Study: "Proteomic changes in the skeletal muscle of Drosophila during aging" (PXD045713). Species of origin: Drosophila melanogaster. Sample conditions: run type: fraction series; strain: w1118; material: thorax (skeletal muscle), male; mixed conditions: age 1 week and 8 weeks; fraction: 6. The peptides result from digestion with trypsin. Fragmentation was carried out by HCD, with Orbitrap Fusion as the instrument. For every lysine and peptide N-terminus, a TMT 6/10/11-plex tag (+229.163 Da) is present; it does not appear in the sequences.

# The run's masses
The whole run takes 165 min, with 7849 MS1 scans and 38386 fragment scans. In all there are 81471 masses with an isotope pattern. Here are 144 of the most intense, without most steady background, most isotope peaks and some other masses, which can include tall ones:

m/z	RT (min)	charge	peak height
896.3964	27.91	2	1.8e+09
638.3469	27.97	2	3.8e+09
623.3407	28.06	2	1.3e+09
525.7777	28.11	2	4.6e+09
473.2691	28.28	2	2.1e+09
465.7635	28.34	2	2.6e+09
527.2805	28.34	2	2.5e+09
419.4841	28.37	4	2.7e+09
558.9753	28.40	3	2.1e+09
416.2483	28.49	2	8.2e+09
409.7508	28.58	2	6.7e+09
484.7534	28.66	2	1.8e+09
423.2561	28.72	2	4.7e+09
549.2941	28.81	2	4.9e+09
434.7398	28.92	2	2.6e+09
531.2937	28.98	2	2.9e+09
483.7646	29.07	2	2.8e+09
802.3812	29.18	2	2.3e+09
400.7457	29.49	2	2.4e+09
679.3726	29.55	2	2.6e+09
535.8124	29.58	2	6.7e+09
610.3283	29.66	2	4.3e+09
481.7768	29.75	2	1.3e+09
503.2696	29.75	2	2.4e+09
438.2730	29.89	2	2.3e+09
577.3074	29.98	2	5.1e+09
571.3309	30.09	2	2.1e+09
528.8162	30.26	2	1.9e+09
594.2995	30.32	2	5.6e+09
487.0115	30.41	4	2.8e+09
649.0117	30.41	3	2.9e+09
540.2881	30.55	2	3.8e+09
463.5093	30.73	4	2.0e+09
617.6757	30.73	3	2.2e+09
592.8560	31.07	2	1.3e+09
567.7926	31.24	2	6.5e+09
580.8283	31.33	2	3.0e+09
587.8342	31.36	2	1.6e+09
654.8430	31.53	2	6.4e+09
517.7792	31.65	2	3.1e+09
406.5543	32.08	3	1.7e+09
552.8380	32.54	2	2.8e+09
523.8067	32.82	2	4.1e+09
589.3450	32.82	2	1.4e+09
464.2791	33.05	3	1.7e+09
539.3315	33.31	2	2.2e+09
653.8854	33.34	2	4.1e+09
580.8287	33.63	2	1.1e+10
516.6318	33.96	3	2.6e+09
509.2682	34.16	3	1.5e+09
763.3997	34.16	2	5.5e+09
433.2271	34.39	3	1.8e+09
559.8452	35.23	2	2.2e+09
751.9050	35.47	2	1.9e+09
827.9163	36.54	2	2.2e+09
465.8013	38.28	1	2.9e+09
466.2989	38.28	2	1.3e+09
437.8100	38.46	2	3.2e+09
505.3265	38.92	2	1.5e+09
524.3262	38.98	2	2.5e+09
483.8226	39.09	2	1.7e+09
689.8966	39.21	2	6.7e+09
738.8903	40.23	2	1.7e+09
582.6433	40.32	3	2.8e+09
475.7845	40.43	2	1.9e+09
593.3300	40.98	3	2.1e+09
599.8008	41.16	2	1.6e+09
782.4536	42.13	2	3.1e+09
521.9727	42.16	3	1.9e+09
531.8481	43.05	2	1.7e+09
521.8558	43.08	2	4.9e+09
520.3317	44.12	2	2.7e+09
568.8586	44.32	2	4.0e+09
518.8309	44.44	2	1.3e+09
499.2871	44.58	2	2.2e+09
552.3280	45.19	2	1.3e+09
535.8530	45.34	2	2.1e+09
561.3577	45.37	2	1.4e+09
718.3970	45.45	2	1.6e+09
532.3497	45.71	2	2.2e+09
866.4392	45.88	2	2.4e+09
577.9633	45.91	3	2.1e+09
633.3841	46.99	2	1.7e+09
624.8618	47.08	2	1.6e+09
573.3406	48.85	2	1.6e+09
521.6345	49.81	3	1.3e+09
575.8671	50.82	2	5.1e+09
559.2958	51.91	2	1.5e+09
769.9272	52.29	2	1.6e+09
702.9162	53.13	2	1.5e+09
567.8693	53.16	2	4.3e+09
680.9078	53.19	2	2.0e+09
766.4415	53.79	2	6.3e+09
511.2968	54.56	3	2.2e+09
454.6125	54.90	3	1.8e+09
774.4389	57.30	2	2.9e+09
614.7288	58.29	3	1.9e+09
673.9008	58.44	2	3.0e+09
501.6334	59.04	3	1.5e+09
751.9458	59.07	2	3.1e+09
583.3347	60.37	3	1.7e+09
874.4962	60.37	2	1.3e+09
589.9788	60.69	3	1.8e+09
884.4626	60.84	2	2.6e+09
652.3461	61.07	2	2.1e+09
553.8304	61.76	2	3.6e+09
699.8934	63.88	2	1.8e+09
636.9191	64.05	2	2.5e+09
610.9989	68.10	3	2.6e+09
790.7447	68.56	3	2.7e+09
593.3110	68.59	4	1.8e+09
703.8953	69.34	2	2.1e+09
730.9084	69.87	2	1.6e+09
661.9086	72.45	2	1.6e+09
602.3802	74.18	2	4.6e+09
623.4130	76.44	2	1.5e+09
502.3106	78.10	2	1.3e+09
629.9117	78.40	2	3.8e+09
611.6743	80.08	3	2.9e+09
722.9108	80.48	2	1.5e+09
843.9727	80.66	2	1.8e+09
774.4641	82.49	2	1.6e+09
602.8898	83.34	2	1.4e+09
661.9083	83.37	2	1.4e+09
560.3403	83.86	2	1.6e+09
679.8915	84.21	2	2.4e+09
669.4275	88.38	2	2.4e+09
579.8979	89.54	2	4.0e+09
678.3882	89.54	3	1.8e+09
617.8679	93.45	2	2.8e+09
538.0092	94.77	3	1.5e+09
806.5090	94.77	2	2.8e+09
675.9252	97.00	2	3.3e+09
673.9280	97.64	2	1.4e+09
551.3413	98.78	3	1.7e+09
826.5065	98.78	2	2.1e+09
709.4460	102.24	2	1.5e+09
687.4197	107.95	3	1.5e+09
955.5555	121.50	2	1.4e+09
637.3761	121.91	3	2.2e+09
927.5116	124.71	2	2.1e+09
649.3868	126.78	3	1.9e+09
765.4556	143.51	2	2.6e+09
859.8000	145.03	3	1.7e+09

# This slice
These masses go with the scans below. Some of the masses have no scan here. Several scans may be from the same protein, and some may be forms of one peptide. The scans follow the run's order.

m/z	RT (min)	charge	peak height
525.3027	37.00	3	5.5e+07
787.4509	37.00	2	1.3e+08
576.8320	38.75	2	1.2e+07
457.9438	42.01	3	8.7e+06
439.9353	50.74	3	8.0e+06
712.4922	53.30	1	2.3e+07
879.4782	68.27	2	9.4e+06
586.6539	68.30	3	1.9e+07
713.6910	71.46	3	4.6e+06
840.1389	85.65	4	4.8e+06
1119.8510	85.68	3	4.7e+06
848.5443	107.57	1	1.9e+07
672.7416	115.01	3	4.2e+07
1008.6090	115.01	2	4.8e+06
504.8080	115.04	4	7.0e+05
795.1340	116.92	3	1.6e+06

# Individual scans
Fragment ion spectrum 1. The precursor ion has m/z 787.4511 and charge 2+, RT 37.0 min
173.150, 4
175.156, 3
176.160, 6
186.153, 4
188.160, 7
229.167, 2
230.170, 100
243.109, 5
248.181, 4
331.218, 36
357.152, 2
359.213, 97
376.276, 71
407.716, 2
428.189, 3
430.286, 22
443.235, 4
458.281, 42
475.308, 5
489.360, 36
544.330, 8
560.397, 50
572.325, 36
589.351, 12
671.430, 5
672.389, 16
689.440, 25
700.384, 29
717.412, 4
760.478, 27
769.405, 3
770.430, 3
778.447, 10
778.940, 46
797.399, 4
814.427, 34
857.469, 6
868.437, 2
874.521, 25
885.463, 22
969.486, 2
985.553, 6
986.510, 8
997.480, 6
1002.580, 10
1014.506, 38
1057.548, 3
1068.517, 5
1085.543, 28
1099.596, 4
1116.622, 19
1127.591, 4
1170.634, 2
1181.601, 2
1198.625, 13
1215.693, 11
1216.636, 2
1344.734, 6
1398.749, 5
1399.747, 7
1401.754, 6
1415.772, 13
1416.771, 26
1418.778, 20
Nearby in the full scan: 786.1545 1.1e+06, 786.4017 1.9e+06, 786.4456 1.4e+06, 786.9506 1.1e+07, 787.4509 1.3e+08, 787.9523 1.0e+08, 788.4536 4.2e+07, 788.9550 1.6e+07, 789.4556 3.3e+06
First choice: EVNQNAEALK
Match confidence: very strong, 99%
Protein: V-type proton ATPase subunit a (Vha100-1, Q86M57)
Assigned peaks:
cleaved tag: 230.17
internal-NQ: 243.11
a1: 331.22
internal-NQN: 357.15
b1: 359.21
y1: 376.28
internal-NQNA: 428.19
a2: 430.29
b2: 458.28
y2: 489.36
a3: 544.33
y3: 560.40
b3: 572.33
y4-H2O: 671.43
a4: 672.39
y4: 689.44
b4: 700.38
y5: 760.48
precursor-H2O^2+: 778.45
precursor-NH3^2+: 778.94
b5-NH3: 797.40
b5: 814.43
a6: 857.47
b6-NH3: 868.44
y6: 874.52
b6: 885.46
y7-NH3: 985.55
a7: 986.51
b7-NH3: 997.48
y7: 1002.58
b7: 1014.51
a8: 1057.55
b8-NH3: 1068.52
b8: 1085.54
y8-NH3: 1099.60
y8: 1116.62
a9: 1170.63
b9-NH3: 1181.60
b9: 1198.63
y9: 1215.69

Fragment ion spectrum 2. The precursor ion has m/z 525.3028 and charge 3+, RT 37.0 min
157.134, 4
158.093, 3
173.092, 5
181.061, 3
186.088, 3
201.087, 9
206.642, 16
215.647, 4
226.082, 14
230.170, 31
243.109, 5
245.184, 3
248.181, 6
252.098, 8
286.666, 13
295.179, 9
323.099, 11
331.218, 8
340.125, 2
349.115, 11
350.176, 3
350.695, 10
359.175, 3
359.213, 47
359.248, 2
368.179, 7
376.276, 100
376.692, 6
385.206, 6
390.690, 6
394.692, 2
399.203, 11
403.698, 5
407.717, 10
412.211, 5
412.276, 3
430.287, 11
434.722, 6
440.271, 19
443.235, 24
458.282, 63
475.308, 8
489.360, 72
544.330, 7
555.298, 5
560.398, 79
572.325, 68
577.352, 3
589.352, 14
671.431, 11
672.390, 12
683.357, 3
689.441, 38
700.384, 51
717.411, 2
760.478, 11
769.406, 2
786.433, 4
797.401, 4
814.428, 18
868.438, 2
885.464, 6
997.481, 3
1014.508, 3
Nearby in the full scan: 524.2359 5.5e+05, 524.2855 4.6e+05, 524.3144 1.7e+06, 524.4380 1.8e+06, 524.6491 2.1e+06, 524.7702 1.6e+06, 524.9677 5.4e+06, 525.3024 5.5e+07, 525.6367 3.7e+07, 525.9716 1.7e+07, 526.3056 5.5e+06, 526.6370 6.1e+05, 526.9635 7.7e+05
Same neutral mass as scan 1, in a different charge state and at about the same time. Shared peaks include scan 1's b5, b6, b7, y1, y2, y3, y4 and y5.
First choice: EVNQNAEALK
Match confidence: very strong, 99%
Protein: V-type proton ATPase subunit a (Vha100-1, Q86M57)
Assigned peaks:
internal-NA-CO: 158.09
internal-AE-CO: 173.09
internal-NA: 186.09
internal-AE: 201.09
cleaved tag: 230.17
internal-NQ: 243.11
y2^2+: 245.18
a1: 331.22
b1: 359.21
y1-NH3: 359.25
y1: 376.28
internal-AEAL: 385.21
a2: 430.29
b2-H2O: 440.27
b2: 458.28
y2: 489.36
a3: 544.33
b3-NH3: 555.30
y3: 560.40
b3: 572.33
y4-H2O: 671.43
a4: 672.39
b4-NH3: 683.36
y4: 689.44
b4: 700.38
y5: 760.48
a5: 786.43
b5-NH3: 797.40
b5: 814.43
b6-NH3: 868.44
b6: 885.46
b7-NH3: 997.48
b7: 1014.51

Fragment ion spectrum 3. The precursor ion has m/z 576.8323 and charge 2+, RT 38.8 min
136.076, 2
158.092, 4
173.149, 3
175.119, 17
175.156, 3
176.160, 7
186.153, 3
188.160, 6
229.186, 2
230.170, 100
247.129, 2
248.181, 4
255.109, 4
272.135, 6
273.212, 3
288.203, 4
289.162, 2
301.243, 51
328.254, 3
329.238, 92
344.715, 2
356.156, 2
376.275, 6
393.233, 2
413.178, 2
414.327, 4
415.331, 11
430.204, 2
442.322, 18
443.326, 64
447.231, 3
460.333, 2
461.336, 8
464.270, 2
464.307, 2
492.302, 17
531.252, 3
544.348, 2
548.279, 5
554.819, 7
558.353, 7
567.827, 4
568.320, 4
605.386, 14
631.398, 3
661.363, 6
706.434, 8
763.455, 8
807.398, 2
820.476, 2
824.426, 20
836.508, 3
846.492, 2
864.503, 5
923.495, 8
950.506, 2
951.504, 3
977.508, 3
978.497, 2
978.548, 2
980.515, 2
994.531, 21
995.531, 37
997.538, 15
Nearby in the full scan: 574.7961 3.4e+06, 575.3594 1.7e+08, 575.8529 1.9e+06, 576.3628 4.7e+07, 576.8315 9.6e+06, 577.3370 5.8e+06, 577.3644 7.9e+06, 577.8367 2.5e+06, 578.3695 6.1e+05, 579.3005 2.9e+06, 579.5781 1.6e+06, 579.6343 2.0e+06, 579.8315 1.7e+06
First choice: VYLTGTNR
Match confidence: very strong, 99%
Protein: Protein argonaute-2 (AGO2, Q9VUQ5)
Assigned peaks:
immonium Y: 136.08
y1-NH3: 158.09
y1: 175.12
cleaved tag: 230.17
y2-NH3: 272.14
y2: 289.16
a1: 301.24
b1: 329.24
y4-NH3: 430.20
y4: 447.23
a2: 464.31
b2: 492.30
y5-NH3: 531.25
y5: 548.28
precursor-H2O^2+: 567.83
precursor-NH3^2+: 568.32
b3: 605.39
y6: 661.36
b4: 706.43
b5: 763.46
y7-NH3: 807.40
y7: 824.43
a6: 836.51
b6-H2O: 846.49
b6: 864.50
b7: 978.55

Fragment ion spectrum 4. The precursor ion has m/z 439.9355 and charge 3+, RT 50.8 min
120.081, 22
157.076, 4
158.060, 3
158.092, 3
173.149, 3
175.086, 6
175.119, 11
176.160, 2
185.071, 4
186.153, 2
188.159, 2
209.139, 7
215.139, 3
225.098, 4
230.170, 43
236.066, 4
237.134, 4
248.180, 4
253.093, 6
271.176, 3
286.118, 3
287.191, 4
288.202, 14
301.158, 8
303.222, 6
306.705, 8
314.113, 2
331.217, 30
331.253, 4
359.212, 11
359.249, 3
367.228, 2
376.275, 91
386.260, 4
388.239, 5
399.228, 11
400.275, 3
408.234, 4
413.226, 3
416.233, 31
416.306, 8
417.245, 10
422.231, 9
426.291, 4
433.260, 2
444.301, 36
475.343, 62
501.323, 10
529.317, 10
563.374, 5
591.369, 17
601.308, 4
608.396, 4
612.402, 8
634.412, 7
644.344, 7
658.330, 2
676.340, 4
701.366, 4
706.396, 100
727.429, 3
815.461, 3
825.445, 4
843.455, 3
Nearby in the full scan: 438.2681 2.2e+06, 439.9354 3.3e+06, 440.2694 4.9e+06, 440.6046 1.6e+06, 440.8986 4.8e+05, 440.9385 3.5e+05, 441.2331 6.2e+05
First choice: TLFDHVK
Match confidence: very strong, 99%
Protein: Acyl-CoA-binding domain-containing protein 6 (Acbp-Ank, Q9VRG6)
Assigned peaks:
immonium F: 120.08
internal-HV-CO: 209.14
internal-DH-CO: 225.10
cleaved tag: 230.17
internal-HV: 237.13
internal-DH: 253.09
a1: 303.22
y3^2+: 306.71
b1: 331.22
y1-NH3: 359.25
y1: 376.28
b5-H2O^2+: 413.23
a2: 416.31
b5^2+: 422.23
b2-H2O: 426.29
b2: 444.30
y2: 475.34
a3: 563.37
b3: 591.37
y3: 612.40
b4: 706.40
y4: 727.43
a5: 815.46
b5-H2O: 825.45
b5: 843.46

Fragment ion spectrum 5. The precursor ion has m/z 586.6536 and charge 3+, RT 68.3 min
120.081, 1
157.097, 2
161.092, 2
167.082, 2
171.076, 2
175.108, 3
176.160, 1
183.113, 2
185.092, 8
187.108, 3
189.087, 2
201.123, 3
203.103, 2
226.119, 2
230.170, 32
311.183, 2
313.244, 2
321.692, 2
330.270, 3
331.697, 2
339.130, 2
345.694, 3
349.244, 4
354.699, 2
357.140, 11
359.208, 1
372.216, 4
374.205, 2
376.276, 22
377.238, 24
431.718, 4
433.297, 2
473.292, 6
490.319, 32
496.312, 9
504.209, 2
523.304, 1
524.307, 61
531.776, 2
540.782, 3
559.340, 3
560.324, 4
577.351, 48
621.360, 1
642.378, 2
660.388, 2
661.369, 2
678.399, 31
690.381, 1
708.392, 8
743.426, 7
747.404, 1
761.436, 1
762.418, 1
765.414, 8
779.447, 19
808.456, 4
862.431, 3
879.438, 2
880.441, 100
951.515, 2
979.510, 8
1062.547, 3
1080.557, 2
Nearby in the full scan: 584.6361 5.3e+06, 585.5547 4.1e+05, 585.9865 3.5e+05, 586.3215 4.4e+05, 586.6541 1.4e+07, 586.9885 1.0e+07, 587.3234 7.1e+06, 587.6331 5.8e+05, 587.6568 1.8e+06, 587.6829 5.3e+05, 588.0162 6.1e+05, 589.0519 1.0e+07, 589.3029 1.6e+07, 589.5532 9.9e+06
First choice: FFPSGDVTTSNK
Match confidence: very strong, 99%
Protein: Protein argonaute-2 (AGO2, Q9VUQ5)
Assigned peaks:
immonium F: 120.08
internal-PS-CO: 157.10
internal-TS-CO: 161.09
internal-PS-H2O: 167.08
internal-TS-H2O: 171.08
internal-TT-CO: 175.11
internal-VT-H2O: 183.11
internal-PS: 185.09
internal-TS: 189.09
internal-VT: 201.12
internal-TT: 203.10
cleaved tag: 230.17
a1: 349.24
internal-PSGD: 357.14
y1: 376.28
b1: 377.24
y2-NH3: 473.29
y2: 490.32
a2: 496.31
b2: 524.31
y3-H2O: 559.34
y3-NH3: 560.32
y3: 577.35
b3: 621.36
y4-H2O: 660.39
y4-NH3: 661.37
y4: 678.40
b4-H2O: 690.38
b4: 708.39
b5-H2O: 747.40
y5-H2O: 761.44
y5-NH3: 762.42
b5: 765.41
y5: 779.45
b6-H2O: 862.43
b6: 880.44
a7: 951.52
b7: 979.51
b8-H2O: 1062.55
b8: 1080.56

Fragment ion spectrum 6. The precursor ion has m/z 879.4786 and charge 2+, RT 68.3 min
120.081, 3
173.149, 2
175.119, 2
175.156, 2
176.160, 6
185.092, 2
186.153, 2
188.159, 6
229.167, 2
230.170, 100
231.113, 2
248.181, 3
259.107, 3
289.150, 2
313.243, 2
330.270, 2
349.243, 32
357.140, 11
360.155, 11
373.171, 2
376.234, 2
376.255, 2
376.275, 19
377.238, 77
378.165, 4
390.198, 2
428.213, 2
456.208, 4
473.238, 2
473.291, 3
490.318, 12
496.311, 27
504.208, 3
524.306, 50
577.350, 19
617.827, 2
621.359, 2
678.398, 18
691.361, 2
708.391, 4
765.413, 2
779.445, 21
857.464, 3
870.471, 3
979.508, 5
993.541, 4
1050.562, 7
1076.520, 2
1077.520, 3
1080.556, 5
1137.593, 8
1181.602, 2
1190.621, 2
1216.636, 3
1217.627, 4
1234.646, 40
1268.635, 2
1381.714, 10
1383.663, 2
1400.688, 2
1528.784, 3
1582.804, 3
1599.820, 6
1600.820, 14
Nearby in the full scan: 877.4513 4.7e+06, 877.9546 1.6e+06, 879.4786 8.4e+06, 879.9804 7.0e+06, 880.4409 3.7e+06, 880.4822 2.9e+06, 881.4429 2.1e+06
Same neutral mass as scan 5, at another charge and at about the same time. The peaks in common include that scan's b5, b7, b8, y1, y2, y3, y4 and y5.
First choice: FFPSGDVTTSNK
Match confidence: very strong, 99%
Protein: Protein argonaute-2 (AGO2, Q9VUQ5)
Assigned peaks:
immonium F: 120.08
internal-PS: 185.09
cleaved tag: 230.17
a1: 349.24
internal-PSGD: 357.14
internal-GDVT: 373.17
y1: 376.28
b1: 377.24
internal-PSGDV: 456.21
y2-NH3: 473.29
y2: 490.32
a2: 496.31
b2: 524.31
y3: 577.35
y10^2+: 617.83
b3: 621.36
y4: 678.40
y11^2+: 691.36
b4: 708.39
b5: 765.41
y5: 779.45
precursor-H2O^2+: 870.47
b7: 979.51
y7: 993.54
y8: 1050.56
b8: 1080.56
y9: 1137.59
b9: 1181.60
y10-H2O: 1216.64
y10-NH3: 1217.63
y10: 1234.65
b10: 1268.64
y11: 1381.71

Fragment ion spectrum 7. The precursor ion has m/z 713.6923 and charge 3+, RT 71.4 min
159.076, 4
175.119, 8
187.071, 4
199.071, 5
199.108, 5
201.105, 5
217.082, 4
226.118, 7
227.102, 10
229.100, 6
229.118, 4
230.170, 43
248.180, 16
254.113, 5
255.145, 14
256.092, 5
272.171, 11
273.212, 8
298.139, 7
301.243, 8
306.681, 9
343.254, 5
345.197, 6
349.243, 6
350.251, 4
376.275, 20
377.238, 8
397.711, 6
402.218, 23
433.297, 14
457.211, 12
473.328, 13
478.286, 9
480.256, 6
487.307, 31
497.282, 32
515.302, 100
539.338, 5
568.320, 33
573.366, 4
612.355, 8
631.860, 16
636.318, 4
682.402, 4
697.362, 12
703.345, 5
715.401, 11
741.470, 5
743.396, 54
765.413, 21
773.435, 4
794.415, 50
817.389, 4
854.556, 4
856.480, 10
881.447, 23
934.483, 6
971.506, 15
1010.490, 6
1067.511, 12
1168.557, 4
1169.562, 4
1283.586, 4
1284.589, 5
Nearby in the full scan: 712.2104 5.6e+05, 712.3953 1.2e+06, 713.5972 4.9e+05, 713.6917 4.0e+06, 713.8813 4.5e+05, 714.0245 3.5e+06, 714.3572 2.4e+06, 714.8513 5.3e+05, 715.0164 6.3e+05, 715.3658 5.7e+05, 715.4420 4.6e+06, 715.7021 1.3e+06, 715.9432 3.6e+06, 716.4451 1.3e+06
First choice: DGIPMLDTGESPEAPQPR
Match confidence: very strong, 99%
Protein: V-type proton ATPase subunit a (Vha100-1, Q86M57)
Assigned peaks:
internal-TG: 159.08
y1: 175.12
internal-GE: 187.07
internal-DT-H2O: 199.07
internal-PE-CO: 199.11
internal-PM-CO: 201.11
internal-DT: 217.08
internal-PQ: 226.12
internal-PE: 227.10
internal-PM: 229.10
internal-LD: 229.12
cleaved tag: 230.17
y2-NH3: 255.15
y2: 272.17
internal-PEA: 298.14
b1: 345.20
y7^2+: 397.71
b2: 402.22
internal-PMLD: 457.21
y4-NH3: 480.26
a3: 487.31
y4: 497.28
b3: 515.30
y5: 568.32
b4: 612.36
y6: 697.36
a5: 715.40
b5: 743.40
y7: 794.42
b6: 856.48
y8: 881.45
b7: 971.51
y9: 1010.49
y10: 1067.51
y11: 1168.56
y11 13C: 1169.56
y12: 1283.59
y12 13C: 1284.59

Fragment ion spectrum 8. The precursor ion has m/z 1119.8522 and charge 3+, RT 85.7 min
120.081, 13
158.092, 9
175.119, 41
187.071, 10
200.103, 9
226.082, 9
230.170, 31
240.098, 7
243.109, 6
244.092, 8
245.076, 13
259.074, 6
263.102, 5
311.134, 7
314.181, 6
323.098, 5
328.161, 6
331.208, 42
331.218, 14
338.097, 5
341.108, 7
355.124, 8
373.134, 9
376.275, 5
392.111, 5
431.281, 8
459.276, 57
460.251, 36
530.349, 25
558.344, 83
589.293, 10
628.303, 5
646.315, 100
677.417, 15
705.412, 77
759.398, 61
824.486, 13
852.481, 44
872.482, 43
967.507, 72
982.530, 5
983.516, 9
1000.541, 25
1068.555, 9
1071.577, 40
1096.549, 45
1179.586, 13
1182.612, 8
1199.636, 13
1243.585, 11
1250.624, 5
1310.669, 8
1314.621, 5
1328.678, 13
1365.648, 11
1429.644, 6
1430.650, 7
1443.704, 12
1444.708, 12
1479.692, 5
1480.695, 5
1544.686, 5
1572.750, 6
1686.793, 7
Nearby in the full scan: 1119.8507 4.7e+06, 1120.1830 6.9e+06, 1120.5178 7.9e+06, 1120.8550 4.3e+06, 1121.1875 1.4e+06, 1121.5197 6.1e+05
First choice: TQVFFDEM(+15.99)ADNQNEDEQAQLLGEEGVR
Match confidence: very strong, 99%
Protein: V-type proton ATPase subunit a (Vha100-1, Q86M57)
Assigned peaks:
immonium F: 120.08
y1-NH3: 158.09
y1: 175.12
internal-AD: 187.07
internal-QA: 200.10
internal-NE-H2O: 226.08
cleaved tag: 230.17
internal-NQ: 243.11
internal-NE: 244.09
internal-DE: 245.08
internal-FD: 263.10
y3-NH3: 314.18
internal-QAQ: 328.16
y3: 331.21
b1: 331.22
internal-DEQ-H2O: 355.12
internal-DEQ: 373.13
internal-DEM(+15.99): 392.11
a2: 431.28
b2: 459.28
y4: 460.25
a3: 530.35
b3: 558.34
y5: 589.29
y6-H2O: 628.30
y6: 646.32
a4: 677.42
b4: 705.41
y7: 759.40
a5: 824.49
b5: 852.48
y8: 872.48
b6: 967.51
y9-H2O: 982.53
y9-NH3: 983.52
y9: 1000.54
a7: 1068.56
y10: 1071.58
b7: 1096.55
b8-CH4SO: 1179.59
y11-NH3: 1182.61
y11: 1199.64
b8: 1243.59
b9-CH4SO: 1250.62
y12-H2O: 1310.67
b9: 1314.62
y12: 1328.68
b10-CH4SO: 1365.65
b10: 1429.64
b10 13C: 1430.65
y13: 1443.70
y13 13C: 1444.71
b11-CH4SO: 1479.69
b11-CH4SO 13C: 1480.70
y14: 1572.75
y15: 1686.79

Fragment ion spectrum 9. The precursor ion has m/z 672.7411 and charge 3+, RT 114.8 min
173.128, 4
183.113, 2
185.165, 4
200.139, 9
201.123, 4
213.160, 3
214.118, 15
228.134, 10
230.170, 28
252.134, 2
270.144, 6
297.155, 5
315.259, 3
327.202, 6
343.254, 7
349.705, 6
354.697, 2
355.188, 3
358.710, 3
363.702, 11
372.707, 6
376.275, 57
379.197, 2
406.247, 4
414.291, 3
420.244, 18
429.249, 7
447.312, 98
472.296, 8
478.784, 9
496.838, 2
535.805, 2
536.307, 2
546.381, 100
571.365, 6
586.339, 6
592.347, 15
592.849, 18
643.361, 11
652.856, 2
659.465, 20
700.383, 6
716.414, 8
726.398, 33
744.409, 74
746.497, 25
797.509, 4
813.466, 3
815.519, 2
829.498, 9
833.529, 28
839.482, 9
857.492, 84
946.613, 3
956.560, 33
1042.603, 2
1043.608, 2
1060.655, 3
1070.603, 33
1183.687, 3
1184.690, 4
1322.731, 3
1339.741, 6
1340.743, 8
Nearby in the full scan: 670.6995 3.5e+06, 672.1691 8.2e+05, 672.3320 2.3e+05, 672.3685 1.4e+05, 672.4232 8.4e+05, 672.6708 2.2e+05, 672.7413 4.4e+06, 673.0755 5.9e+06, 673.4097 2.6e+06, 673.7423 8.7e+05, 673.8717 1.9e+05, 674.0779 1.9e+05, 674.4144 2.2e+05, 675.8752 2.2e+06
First choice: LENGTIVNLSSIVAK
Match confidence: very strong, 99%
Protein: CG3603-PA (CG3603, B4F631)
Assigned peaks:
internal-LS-CO: 173.13
internal-LS-H2O: 183.11
internal-IV-CO: 185.17
internal-NL-CO: 200.14
internal-LS: 201.12
internal-IV: 213.16
internal-VN: 214.12
internal-NL: 228.13
cleaved tag: 230.17
a1: 315.26
internal-IVN: 327.20
b1: 343.25
y1: 376.28
y2: 447.31
b2: 472.30
y3: 546.38
y9-H2O^2+: 571.37
b3: 586.34
b4: 643.36
y4: 659.47
a5: 716.41
b5-H2O: 726.40
b5: 744.41
y5: 746.50
y6-H2O: 815.52
a6: 829.50
y6: 833.53
b6-H2O: 839.48
b6: 857.49
y7: 946.61
b7: 956.56
a8: 1042.60
a8 13C: 1043.61
y8: 1060.66
b8: 1070.60
b9: 1183.69
b9 13C: 1184.69
b11-H2O: 1339.74
b11-H2O 13C: 1340.74

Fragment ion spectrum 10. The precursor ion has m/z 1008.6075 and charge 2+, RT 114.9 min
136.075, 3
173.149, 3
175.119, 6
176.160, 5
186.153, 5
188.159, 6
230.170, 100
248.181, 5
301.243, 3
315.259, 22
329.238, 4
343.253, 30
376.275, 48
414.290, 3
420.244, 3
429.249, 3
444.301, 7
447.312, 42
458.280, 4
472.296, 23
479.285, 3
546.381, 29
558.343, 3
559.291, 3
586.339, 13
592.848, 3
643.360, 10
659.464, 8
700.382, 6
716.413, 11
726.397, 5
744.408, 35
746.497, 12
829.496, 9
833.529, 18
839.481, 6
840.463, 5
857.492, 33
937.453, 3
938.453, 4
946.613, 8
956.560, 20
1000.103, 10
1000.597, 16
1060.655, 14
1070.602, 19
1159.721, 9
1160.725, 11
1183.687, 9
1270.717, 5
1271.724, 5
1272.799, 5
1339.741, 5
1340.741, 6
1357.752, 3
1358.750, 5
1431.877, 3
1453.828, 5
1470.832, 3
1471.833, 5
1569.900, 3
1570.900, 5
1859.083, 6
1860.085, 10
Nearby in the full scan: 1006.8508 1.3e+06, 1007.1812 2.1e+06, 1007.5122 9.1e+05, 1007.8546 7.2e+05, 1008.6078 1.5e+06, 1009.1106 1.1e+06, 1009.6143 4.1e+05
The same neutral mass as scan 9, in a different charge state and at about the same time. Shared peaks include scan 9's y1, y2, y3, y4, y5, y6, y7 and y8.
First choice: LENGTIVNLSSIVAK
Match confidence: very strong, 99%
Protein: CG3603-PA (CG3603, B4F631)
Assigned peaks:
cleaved tag: 230.17
a1: 315.26
b1: 343.25
y1: 376.28
a2: 444.30
y2: 447.31
b2: 472.30
y3: 546.38
a3: 558.34
b3: 586.34
b4: 643.36
y4: 659.46
a5: 716.41
b5-H2O: 726.40
b5: 744.41
y5: 746.50
a6: 829.50
y6: 833.53
b6-H2O: 839.48
b6-NH3: 840.46
b6: 857.49
y7: 946.61
b7: 956.56
precursor-NH3^2+: 1000.10
precursor-NH3^2+ 13C: 1000.60
y8: 1060.66
b8: 1070.60
y9: 1159.72
y9 13C: 1160.73
b9: 1183.69
b10: 1270.72
b10 13C: 1271.72
y10: 1272.80
b11-H2O: 1339.74
b11-H2O 13C: 1340.74
b11: 1357.75
b11 13C: 1358.75
b12: 1470.83
b12 13C: 1471.83
b13: 1569.90
b13 13C: 1570.90

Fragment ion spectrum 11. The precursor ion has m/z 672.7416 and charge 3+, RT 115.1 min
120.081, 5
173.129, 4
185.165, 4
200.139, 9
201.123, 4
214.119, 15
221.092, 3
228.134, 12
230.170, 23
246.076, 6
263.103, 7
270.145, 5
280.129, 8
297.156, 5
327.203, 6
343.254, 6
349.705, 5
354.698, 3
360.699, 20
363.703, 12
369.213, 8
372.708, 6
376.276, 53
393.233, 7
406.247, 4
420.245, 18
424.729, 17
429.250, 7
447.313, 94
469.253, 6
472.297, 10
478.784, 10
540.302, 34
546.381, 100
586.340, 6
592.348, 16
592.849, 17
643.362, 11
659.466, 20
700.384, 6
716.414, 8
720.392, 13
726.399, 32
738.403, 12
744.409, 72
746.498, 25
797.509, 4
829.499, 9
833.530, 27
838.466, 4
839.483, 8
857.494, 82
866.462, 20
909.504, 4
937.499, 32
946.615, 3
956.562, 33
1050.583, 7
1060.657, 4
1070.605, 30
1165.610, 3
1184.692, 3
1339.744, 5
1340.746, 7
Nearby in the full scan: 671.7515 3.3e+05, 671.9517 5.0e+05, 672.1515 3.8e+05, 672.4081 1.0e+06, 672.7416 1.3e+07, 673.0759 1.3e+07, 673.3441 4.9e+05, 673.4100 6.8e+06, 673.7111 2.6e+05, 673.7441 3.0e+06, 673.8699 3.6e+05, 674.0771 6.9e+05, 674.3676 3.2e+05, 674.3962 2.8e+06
Same precursor as scan 9 and at about the same time. The peaks in common include scan 9's y1, y2, y3, y4, y5, y6, y7 and y8.
First choice: LENGTIVNLSSIVAK
Match confidence: very strong, 99%
Protein: CG3603-PA (CG3603, B4F631)
Assigned peaks:
internal-LS-CO: 173.13
internal-NL-CO: 200.14
internal-LS: 201.12
internal-VN: 214.12
internal-NL: 228.13
cleaved tag: 230.17
internal-IVN: 327.20
b1: 343.25
y1: 376.28
y2: 447.31
b2: 472.30
y3: 546.38
b3: 586.34
b4: 643.36
y4: 659.47
a5: 716.41
b5-H2O: 726.40
b5: 744.41
y5: 746.50
a6: 829.50
y6: 833.53
b6-H2O: 839.48
b6: 857.49
y7: 946.62
b7: 956.56
y8: 1060.66
b8: 1070.61
b11-H2O: 1339.74
b11-H2O 13C: 1340.75

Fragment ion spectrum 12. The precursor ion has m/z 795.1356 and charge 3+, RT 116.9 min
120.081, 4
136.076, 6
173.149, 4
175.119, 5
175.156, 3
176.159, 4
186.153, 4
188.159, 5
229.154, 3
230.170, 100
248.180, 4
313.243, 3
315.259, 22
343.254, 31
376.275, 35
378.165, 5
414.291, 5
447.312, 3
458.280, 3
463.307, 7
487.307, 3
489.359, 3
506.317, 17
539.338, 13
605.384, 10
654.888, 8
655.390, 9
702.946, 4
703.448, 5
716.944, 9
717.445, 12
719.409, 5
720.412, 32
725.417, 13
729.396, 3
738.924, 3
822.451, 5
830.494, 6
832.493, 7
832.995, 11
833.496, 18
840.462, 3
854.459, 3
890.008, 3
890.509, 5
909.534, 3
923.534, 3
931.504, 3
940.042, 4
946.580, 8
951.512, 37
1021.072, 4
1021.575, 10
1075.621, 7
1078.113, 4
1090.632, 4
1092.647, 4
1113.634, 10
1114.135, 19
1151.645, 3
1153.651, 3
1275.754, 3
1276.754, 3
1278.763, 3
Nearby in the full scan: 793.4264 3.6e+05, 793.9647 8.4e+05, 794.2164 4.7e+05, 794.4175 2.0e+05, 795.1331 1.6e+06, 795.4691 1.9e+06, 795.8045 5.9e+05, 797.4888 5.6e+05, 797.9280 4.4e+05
First choice: IYVDLIEKPEWYK
Match confidence: very strong, 99%
Protein: IP16242p (Q29QZ8)
Assigned peaks:
immonium Y: 136.08
cleaved tag: 230.17
a1: 315.26
b1: 343.25
y1: 376.28
internal-YVD: 378.17
internal-EK: 487.31
b2: 506.32
y2: 539.34
b3: 605.38
y6^2+: 654.89
y6^2+ 13C: 655.39
b8^2+: 716.94
b8^2+ 13C: 717.45
y7^2+: 719.41
b4: 720.41
y3: 725.42
y9^2+: 832.49
y9^2+ 13C: 833.00
b5: 833.50
y4: 854.46
y10^2+: 890.01
y10^2+ 13C: 890.51
b6: 946.58
y5: 951.51
y12^2+: 1021.07
y12^2+ 13C: 1021.58
b7: 1075.62

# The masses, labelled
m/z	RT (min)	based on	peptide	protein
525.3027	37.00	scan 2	EVNQNAEALK	Vha100-1
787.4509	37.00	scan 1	EVNQNAEALK	Vha100-1
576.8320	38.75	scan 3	VYLTGTNR	AGO2
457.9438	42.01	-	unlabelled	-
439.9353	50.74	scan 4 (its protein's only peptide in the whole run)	TLFDHVK	Acbp-Ank (rests on one peptide)
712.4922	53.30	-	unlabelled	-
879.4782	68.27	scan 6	FFPSGDVTTSNK	AGO2
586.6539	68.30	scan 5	FFPSGDVTTSNK	AGO2
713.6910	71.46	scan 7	DGIPMLDTGESPEAPQPR	Vha100-1
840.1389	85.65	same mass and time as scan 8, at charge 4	TQVFFDEM(+15.99)ADNQNEDEQAQLLGEEGVR	Vha100-1
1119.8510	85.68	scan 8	TQVFFDEM(+15.99)ADNQNEDEQAQLLGEEGVR	Vha100-1
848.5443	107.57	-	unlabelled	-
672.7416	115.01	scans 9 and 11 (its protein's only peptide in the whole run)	LENGTIVNLSSIVAK	CG3603-PA (B4F631) (rests on one peptide)
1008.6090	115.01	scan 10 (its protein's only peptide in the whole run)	LENGTIVNLSSIVAK	CG3603-PA (B4F631) (rests on one peptide)
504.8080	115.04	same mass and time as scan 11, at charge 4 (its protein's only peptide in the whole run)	LENGTIVNLSSIVAK	CG3603-PA (B4F631) (rests on one peptide)
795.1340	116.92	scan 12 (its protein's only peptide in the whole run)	IYVDLIEKPEWYK	IP16242p (Q29QZ8) (rests on one peptide)

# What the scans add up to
- Scans 1, 2, 7 and 8: 3 peptides of V-type proton ATPase subunit a (Vha100-1, Q86M57). These scans cover residues 75-92, 110-119 and 135-161 of its 833 residues.
- Scans 3, 5 and 6: 2 peptides of Protein argonaute-2 (AGO2, Q9VUQ5). These scans cover residues 1081-1092 and 1181-1188 of its 1214 residues.